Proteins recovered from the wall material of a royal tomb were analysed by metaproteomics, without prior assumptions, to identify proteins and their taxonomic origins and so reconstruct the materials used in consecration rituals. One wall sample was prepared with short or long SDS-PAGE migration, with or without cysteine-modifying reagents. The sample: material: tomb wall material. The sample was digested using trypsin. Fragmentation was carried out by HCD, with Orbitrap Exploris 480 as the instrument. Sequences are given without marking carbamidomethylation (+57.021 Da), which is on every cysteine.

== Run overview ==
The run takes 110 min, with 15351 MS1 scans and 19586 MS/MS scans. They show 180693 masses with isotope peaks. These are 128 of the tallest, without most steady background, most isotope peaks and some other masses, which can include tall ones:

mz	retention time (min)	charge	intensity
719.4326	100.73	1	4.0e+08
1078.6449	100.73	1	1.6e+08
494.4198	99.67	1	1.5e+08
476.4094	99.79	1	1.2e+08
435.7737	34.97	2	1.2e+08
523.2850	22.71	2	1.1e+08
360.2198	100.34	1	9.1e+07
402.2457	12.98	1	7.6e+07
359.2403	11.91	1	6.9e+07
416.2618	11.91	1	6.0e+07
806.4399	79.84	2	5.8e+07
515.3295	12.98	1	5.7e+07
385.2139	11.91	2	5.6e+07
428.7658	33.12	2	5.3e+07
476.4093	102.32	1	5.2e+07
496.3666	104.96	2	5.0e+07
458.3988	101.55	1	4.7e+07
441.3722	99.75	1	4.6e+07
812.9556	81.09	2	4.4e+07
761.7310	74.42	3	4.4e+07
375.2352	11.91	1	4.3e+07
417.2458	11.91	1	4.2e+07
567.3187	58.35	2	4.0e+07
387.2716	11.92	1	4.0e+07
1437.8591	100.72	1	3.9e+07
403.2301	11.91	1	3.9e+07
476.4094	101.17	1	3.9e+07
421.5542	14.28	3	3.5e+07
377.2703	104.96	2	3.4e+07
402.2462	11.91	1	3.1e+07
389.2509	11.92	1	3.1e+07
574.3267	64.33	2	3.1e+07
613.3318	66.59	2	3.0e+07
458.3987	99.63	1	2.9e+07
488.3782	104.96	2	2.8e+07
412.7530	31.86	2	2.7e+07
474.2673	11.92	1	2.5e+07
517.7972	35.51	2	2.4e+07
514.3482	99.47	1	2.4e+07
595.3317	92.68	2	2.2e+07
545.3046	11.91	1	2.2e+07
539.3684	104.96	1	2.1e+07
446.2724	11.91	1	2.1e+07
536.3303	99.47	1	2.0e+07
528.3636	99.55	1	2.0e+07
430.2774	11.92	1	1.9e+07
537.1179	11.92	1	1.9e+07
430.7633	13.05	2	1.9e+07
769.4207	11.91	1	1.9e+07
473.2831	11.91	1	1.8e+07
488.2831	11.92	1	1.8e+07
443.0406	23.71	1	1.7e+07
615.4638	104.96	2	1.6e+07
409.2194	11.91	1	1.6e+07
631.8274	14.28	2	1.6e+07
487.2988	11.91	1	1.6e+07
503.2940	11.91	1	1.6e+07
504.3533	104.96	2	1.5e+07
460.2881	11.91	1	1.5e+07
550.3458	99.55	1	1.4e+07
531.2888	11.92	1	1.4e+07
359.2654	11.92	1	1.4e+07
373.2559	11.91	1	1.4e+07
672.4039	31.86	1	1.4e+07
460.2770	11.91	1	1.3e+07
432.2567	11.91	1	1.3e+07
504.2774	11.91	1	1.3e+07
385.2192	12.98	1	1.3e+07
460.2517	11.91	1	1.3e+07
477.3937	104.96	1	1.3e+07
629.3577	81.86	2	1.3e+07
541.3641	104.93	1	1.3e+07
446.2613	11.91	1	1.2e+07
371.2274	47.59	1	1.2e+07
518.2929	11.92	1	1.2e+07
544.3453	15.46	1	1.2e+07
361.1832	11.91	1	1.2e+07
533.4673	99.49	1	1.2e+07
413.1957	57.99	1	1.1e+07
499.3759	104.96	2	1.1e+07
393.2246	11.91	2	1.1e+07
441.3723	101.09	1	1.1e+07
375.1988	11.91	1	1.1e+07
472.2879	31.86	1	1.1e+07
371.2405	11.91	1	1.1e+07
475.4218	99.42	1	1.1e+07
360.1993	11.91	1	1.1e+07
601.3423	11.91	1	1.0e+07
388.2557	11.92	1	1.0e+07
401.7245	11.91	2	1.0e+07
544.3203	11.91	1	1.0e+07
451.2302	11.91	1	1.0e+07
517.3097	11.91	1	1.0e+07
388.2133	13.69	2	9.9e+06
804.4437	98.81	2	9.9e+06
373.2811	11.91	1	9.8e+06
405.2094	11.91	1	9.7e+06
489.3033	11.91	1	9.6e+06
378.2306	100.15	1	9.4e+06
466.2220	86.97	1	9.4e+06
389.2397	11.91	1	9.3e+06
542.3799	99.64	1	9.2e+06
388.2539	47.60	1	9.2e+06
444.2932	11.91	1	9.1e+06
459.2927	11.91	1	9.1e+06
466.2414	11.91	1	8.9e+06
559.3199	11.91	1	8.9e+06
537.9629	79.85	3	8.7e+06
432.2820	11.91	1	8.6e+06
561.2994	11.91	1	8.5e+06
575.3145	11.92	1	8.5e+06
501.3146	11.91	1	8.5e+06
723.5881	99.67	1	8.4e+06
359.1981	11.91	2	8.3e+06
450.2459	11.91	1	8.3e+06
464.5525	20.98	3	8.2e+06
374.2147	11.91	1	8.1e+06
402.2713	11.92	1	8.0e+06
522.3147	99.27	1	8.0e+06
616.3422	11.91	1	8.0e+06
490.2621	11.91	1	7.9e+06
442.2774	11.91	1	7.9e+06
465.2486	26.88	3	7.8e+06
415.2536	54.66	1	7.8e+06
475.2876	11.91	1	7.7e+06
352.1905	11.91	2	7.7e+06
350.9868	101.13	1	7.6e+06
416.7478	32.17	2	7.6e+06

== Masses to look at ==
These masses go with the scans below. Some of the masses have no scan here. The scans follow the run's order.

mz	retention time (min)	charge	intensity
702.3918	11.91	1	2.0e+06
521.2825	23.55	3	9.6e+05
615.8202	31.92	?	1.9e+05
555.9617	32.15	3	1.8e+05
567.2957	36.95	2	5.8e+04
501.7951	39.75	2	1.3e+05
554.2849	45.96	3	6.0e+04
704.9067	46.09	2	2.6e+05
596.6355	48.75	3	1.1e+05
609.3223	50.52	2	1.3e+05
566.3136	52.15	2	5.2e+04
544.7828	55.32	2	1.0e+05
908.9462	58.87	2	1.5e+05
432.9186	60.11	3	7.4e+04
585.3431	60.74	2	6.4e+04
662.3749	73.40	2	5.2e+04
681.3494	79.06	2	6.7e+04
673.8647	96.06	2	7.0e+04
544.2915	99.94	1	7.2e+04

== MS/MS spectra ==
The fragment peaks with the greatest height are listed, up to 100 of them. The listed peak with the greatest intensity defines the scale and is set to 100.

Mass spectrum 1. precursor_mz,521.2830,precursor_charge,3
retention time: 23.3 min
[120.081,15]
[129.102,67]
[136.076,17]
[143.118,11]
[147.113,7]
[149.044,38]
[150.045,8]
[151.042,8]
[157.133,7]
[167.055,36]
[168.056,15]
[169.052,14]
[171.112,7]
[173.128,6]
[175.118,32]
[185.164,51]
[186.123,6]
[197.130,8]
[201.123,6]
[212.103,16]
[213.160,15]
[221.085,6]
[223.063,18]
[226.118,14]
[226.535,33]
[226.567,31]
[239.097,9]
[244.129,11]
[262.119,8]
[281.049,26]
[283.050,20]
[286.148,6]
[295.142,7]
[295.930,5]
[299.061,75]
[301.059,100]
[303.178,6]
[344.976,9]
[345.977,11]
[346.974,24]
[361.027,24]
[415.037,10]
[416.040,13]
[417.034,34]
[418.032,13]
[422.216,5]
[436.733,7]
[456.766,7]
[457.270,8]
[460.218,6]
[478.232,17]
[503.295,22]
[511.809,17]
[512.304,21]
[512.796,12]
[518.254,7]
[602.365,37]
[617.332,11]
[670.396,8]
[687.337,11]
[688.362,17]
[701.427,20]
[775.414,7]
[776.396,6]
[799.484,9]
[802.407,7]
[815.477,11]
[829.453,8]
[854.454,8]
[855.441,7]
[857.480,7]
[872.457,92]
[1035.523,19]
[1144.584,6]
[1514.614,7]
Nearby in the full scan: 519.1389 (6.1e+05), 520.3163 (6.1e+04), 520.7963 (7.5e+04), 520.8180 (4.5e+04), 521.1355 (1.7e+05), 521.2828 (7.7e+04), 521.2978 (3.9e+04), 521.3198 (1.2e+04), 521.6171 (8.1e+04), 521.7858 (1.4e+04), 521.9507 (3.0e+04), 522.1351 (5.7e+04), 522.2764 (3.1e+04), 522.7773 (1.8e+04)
Peak identities: 175.118 = y1 | 303.178 = y2 | 617.332 = y5 | 775.414 = y7 | 872.457 = y8 | 436.733 = y8++ | 1035.523 = y9 | 213.160 = b2 | 286.148 = y2-NH3 | 854.454 = y8-H2O | 855.441 = y8-NH3 | 185.164 = a2 | 478.232 = int(ADKY) | 136.076 = Y immonium
Match: VLADKYPSATNVQR
Reliability: secure

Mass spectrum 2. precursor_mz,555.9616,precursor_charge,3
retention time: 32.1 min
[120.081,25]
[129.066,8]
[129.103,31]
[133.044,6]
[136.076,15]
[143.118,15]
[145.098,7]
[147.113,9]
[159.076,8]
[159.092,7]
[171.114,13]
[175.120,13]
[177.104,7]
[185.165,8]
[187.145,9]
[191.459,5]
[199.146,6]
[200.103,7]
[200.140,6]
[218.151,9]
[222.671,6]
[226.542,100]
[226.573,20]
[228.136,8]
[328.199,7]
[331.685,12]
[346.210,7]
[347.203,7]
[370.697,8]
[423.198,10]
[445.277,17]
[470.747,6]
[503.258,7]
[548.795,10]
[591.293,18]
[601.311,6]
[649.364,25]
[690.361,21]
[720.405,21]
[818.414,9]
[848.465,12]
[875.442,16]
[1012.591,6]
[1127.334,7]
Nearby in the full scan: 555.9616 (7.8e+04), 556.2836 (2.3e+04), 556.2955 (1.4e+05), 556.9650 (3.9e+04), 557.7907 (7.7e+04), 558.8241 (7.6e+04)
Peak identities: 147.113 = y1 | 218.151 = y2 | 346.210 = y3 | 445.277 = y4 | 649.364 = y6 | 720.405 = y7 | 848.465 = y9 | 171.114 = b2 | 423.198 = b4 | 591.293 = b6 | 690.361 = b7 | 818.414 = b8 | 875.442 = b9 | 129.103 = y1-H2O | 200.140 = y2-H2O | 328.199 = y3-H2O | 143.118 = a2 | 200.103 = int(GAA) | 120.081 = F immonium
Match: VADHPAVQGAAGFVQAK
Reliability: secure

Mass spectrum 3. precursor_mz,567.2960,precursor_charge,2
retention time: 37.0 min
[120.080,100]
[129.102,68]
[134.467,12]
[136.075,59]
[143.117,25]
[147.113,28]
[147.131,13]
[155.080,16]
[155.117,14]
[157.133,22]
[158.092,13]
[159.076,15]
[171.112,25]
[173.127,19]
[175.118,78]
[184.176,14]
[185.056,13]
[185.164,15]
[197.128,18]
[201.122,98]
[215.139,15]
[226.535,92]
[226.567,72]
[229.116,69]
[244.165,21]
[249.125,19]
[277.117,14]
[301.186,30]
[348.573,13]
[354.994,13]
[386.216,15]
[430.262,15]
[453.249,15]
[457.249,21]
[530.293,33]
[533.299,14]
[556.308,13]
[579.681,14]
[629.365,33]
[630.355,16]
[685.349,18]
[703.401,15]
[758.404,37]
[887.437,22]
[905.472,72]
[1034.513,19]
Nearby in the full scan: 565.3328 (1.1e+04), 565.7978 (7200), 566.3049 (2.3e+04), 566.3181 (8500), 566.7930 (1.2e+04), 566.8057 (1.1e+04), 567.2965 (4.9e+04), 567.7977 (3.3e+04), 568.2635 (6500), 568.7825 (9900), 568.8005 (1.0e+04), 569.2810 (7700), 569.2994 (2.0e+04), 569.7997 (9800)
Peak identities: no ion series assigned
Match: unidentified

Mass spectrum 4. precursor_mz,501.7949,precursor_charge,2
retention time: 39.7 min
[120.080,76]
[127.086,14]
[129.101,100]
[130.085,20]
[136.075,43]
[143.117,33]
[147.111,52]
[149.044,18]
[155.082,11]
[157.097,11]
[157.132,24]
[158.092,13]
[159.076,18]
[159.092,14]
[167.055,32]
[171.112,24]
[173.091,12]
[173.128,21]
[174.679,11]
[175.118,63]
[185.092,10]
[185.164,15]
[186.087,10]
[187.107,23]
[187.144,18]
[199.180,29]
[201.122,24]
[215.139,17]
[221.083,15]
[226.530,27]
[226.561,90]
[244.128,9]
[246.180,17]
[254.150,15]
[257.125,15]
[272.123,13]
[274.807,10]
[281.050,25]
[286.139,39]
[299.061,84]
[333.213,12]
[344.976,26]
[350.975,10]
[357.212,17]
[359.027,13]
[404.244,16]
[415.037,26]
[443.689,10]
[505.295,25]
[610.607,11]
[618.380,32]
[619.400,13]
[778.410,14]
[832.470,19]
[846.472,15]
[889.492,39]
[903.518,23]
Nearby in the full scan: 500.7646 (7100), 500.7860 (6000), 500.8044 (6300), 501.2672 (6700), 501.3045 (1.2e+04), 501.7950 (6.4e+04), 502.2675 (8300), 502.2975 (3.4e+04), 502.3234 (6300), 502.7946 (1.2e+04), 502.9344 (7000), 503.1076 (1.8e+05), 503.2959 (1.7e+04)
Peak identities: 147.111 = y1 | 246.180 = y2 | 333.213 = y3 | 404.244 = y4 | 832.470 = y8 | 889.492 = y9 | 171.112 = b2 | 286.139 = b3 | 129.101 = y1-H2O | 130.085 = y1-NH3 | 143.117 = a2
Match: LGDTIVASVK
Reliability: probable

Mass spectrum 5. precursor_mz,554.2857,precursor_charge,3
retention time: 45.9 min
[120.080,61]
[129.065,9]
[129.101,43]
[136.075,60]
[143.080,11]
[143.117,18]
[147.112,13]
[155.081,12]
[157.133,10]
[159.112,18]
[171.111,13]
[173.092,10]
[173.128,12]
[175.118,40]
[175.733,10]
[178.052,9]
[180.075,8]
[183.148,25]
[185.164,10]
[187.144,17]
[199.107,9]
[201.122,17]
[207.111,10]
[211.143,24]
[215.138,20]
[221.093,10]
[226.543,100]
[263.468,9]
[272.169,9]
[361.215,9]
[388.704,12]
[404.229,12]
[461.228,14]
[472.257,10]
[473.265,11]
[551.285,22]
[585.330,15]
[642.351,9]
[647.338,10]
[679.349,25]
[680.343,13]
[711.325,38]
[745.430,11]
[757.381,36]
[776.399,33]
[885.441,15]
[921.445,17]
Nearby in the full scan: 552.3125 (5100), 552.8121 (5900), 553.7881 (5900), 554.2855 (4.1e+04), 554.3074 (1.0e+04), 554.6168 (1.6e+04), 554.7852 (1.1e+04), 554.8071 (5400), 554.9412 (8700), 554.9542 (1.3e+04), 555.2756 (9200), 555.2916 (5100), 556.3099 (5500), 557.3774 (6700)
Peak identities: 175.118 = y1 | 404.229 = y4 | 551.285 = y5 | 679.349 = y7 | 776.399 = y8 | 388.704 = y8++ | 472.257 = b4 | 585.330 = b5 | 642.351 = b6 | 757.381 = b7 | 885.441 = b8 | 120.080 = F immonium
Match: RDSLLGDQPGAFASAR
Reliability: secure

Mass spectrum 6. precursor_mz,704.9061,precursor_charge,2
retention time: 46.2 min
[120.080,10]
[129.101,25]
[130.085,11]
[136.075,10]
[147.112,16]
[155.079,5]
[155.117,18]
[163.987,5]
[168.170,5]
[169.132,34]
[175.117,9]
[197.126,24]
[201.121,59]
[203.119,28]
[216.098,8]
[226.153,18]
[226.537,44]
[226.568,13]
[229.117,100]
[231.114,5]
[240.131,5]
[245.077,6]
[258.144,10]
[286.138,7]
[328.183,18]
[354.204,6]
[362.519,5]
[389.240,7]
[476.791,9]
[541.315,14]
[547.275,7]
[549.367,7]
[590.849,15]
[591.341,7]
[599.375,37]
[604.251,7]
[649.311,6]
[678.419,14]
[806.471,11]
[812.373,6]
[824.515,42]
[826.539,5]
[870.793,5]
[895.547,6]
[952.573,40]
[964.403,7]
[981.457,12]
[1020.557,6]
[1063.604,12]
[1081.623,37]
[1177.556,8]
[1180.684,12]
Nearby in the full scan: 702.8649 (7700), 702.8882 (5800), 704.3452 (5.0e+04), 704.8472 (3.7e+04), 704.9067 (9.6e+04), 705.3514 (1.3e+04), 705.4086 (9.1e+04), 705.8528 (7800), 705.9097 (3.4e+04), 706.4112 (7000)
Peak identities: no ion series assigned
Match: not identified

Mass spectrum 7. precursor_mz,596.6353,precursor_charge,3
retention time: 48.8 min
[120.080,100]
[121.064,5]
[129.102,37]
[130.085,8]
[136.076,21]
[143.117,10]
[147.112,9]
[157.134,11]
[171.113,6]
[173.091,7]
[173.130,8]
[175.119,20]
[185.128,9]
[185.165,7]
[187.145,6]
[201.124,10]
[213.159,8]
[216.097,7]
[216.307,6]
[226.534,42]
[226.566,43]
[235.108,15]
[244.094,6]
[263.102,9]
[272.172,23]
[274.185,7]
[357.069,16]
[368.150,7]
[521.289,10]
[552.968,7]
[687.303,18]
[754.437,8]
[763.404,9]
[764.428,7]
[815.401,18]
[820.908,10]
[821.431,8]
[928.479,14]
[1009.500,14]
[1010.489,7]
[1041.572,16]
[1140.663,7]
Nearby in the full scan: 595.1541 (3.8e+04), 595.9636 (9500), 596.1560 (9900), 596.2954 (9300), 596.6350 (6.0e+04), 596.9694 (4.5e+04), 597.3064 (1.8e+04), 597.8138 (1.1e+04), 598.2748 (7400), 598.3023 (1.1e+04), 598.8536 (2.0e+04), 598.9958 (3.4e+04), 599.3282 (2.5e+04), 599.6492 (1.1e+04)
Peak identities: no ion series assigned
Match: unknown

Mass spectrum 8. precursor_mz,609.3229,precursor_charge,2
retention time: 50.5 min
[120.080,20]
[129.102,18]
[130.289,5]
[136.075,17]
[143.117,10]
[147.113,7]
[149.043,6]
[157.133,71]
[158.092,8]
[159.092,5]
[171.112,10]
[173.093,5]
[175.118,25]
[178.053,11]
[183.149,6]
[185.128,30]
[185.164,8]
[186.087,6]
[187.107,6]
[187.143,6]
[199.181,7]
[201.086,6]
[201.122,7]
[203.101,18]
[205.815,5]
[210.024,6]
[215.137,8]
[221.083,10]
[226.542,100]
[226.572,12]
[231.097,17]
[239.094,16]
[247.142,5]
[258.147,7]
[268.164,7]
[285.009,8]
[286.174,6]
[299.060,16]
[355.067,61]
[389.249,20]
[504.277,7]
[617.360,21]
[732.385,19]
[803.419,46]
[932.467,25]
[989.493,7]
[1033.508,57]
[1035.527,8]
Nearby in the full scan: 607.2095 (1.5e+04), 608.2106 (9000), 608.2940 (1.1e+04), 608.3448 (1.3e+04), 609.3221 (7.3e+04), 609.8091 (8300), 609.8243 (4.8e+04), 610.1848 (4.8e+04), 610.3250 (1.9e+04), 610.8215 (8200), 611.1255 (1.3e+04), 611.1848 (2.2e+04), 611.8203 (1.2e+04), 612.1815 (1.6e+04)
Peak identities: 175.118 = y1 | 389.249 = y3 | 504.277 = y4 | 617.360 = y5 | 732.385 = y6 | 803.419 = y7 | 932.467 = y8 | 1033.508 = y9 | 185.128 = b2 | 286.174 = b3 | 158.092 = y1-NH3 | 268.164 = b3-H2O | 157.133 = a2 | 173.093 = int(EA-CO) | 187.143 = int(IT-CO) | 201.086 = int(EA) | 203.101 = int(TE-CO) | 215.137 = int(IT) | 231.097 = int(TE)
Match: AITEADLDTIR
Reliability: secure

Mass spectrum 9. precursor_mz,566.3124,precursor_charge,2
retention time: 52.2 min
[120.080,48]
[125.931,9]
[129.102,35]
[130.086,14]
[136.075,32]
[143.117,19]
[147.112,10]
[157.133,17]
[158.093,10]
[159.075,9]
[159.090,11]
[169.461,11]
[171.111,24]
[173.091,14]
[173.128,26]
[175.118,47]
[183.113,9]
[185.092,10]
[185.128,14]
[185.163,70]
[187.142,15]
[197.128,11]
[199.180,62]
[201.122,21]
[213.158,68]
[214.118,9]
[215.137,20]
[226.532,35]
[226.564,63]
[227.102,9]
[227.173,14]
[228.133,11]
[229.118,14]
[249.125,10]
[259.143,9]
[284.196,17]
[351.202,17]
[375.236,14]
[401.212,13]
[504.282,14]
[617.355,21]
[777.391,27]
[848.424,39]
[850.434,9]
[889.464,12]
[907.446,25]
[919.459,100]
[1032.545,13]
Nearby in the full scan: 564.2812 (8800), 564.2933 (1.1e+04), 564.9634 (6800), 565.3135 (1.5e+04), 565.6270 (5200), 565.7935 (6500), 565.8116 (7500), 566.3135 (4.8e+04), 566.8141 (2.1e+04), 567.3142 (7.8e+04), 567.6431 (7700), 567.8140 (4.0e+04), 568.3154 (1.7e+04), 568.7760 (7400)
Peak identities: 175.118 = y1 | 375.236 = y3 | 504.282 = y4 | 617.355 = y5 | 777.391 = y6 | 848.424 = y7 | 919.459 = y8 | 1032.545 = y9 | 213.158 = b2 | 284.196 = b3 | 158.093 = y1-NH3 | 185.163 = a2
Match: VLAACLESIR
Reliability: secure

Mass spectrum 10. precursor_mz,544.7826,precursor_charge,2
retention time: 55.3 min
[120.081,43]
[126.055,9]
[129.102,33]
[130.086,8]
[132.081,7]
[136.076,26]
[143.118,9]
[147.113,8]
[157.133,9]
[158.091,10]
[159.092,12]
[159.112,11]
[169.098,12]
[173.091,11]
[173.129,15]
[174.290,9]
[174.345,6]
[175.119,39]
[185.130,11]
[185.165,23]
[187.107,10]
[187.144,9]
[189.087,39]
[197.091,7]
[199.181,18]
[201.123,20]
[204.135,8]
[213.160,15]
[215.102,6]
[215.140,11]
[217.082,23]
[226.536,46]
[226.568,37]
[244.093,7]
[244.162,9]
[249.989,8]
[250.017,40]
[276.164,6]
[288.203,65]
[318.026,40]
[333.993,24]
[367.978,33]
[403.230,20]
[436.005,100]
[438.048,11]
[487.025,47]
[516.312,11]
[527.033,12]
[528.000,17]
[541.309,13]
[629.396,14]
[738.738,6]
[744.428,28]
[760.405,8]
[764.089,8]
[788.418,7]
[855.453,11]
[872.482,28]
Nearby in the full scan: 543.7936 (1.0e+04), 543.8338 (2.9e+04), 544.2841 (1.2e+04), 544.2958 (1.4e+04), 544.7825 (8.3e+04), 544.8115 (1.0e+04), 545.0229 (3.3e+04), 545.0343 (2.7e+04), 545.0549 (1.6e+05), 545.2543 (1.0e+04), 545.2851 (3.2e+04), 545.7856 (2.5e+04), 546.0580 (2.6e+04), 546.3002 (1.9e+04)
Peak identities: 175.119 = y1 | 288.203 = y2 | 403.230 = y3 | 516.312 = y4 | 629.396 = y5 | 744.428 = y6 | 872.482 = y7 | 217.082 = b2 | 158.091 = y1-NH3 | 855.453 = y7-NH3 | 189.087 = a2
Match: SEQDLLDIR
Reliability: secure

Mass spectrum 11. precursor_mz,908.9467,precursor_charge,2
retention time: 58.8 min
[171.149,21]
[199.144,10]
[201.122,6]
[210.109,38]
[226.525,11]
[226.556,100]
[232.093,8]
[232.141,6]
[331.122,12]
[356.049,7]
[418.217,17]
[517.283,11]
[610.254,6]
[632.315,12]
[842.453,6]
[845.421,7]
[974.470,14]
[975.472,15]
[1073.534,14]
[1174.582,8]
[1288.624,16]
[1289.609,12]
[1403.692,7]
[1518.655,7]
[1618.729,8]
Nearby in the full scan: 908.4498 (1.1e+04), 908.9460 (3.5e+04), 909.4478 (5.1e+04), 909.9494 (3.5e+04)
Peak identities: 232.141 = y2 | 418.217 = y3 | 517.283 = y4 | 632.315 = y5 | 845.421 = y7 | 974.470 = y8 | 1073.534 = y9 | 1174.582 = y10 | 1288.624 = y12 | 1618.729 = y15 | 199.144 = b2 | 171.149 = a2 | 331.122 = int(TND) | 975.472 = y8 iso1
Match: VVTNDGGTVENVDVWGR
Reliability: secure

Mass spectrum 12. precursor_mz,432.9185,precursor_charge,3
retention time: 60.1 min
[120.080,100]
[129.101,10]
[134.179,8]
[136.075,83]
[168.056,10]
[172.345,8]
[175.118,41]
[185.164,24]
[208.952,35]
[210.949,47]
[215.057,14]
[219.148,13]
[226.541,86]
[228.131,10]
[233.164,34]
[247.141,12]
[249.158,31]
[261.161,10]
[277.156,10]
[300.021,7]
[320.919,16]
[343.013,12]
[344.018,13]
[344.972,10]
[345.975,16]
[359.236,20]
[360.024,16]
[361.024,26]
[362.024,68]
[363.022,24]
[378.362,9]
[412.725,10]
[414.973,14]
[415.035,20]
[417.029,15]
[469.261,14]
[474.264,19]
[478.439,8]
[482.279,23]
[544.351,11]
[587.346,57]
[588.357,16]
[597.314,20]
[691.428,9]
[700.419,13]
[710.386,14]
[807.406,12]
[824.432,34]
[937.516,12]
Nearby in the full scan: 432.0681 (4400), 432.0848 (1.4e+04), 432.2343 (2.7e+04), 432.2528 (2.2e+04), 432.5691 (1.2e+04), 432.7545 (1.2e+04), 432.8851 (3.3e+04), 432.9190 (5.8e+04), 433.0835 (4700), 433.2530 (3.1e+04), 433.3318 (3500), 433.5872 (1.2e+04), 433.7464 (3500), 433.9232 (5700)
Peak identities: 277.156 = b2 | 824.432 = b6 | 937.516 = b7 | 469.261 = b7++ | 129.101 = y1-H2O | 807.406 = b6-NH3 | 249.158 = a2 | 136.075 = Y immonium
Match: LYYLRDLRGK
Reliability: outside chance

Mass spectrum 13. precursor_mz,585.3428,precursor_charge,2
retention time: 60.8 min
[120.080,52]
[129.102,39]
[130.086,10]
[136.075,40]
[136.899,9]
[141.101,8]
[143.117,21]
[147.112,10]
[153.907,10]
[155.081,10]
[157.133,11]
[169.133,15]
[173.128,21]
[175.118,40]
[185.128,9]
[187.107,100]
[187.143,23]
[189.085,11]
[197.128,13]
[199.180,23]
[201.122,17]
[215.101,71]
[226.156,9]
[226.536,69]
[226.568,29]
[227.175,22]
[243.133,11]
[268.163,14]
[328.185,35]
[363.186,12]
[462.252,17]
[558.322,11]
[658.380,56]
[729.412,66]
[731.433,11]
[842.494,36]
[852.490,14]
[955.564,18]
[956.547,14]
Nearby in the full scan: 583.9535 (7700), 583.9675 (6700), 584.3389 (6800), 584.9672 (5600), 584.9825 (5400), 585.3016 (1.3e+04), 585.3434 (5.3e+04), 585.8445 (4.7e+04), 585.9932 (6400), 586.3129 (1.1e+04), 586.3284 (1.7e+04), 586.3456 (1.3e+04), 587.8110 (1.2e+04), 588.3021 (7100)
Peak identities: 147.112 = y1 | 363.186 = y3 | 462.252 = y4 | 658.380 = y6 | 729.412 = y7 | 842.494 = y8 | 215.101 = b2 | 328.185 = b3 | 129.102 = y1-H2O | 130.086 = y1-NH3 | 187.107 = a2 | 157.133 = int(IA-CO) | 169.133 = int(PV-CO) | 185.128 = int(IA) | 197.128 = int(PV) | 199.180 = int(LI-CO) | 227.175 = int(LI) | 268.163 = int(APV)
Match: DVLIAPVVSEK
Reliability: secure

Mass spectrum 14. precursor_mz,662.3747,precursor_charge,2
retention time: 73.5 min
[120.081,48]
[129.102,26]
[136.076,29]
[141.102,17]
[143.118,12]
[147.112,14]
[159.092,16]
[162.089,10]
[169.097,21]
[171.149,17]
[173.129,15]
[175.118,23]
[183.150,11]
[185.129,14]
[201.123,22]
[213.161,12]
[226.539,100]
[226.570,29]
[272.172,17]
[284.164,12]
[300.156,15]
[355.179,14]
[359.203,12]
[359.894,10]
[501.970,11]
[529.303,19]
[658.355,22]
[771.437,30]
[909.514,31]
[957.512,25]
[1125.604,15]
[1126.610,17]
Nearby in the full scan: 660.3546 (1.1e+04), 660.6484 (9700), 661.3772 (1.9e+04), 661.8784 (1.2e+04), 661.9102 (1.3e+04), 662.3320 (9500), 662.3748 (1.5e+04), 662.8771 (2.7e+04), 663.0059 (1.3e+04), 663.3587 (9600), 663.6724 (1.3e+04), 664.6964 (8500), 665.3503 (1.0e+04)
Peak identities: 175.118 = y1 | 359.203 = y3 | 529.303 = y5 | 658.355 = y6 | 771.437 = y7 | 957.512 = y8 | 1125.604 = y10 | 171.149 = a2 | 300.156 = int(EAV) | 159.092 = W immonium | 1126.610 = y10 iso1
Match: VVPAWLEAVPSR
Reliability: secure

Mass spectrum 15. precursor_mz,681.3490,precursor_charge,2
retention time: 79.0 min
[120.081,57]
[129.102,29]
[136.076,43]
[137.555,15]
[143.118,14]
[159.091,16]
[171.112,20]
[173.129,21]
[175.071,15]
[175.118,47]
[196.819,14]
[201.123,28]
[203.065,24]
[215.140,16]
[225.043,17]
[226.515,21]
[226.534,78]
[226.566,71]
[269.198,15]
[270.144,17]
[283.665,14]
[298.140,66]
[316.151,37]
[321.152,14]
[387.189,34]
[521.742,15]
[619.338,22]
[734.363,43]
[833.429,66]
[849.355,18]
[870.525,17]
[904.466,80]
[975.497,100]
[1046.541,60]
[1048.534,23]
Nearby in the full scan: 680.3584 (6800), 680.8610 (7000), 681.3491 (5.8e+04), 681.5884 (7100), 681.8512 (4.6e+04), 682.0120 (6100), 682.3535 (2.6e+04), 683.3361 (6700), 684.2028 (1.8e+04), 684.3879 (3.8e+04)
Peak identities: 175.118 = y1 | 619.338 = y5 | 734.363 = y6 | 833.429 = y7 | 904.466 = y8 | 975.497 = y9 | 1046.541 = y10 | 203.065 = b2 | 316.151 = b3 | 387.189 = b4 | 298.140 = b3-H2O | 175.071 = a2 | 143.118 = int(AV-CO) | 171.112 = int(AV) | 173.129 = int(SL-CO) | 201.123 = int(SL)
Match: DSLAAAVDELTTR
Reliability: secure

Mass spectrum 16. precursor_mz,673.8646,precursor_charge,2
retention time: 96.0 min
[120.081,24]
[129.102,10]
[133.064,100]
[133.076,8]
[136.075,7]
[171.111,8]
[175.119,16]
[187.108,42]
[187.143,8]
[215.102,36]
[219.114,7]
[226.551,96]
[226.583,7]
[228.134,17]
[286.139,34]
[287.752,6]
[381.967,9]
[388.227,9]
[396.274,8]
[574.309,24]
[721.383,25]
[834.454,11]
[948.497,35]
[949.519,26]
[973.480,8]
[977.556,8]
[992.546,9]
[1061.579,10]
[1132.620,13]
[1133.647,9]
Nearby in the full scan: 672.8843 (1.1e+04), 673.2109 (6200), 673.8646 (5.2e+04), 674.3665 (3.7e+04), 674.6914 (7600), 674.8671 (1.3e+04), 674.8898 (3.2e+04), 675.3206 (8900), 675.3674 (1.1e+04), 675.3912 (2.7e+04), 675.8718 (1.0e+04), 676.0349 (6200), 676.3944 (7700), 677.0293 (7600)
Peak identities: 175.119 = y1 | 388.227 = y3 | 574.309 = y4 | 721.383 = y5 | 834.454 = y6 | 948.497 = y7 | 1061.579 = y8 | 1132.620 = y9 | 215.102 = b2 | 286.139 = b3 | 187.108 = a2 | 171.111 = int(VA) | 228.134 = int(LN) | 120.081 = F immonium
Match: DVALNLFWVNR
Reliability: secure

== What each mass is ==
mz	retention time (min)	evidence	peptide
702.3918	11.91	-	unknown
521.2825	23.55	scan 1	VLADKYPSATNVQR
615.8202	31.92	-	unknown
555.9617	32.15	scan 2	VADHPAVQGAAGFVQAK
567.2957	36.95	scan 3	unknown
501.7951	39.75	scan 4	LGDTIVASVK
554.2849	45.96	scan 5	RDSLLGDQPGAFASAR
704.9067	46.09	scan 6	unknown
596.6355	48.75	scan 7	unknown
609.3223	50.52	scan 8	AITEADLDTIR
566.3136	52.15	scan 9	VLAACLESIR
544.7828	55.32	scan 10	SEQDLLDIR
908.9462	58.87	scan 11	VVTNDGGTVENVDVWGR
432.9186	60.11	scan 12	LYYLRDLRGK (only a guess)
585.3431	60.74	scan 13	DVLIAPVVSEK
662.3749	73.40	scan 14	VVPAWLEAVPSR
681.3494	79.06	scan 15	DSLAAAVDELTTR
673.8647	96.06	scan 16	DVALNLFWVNR
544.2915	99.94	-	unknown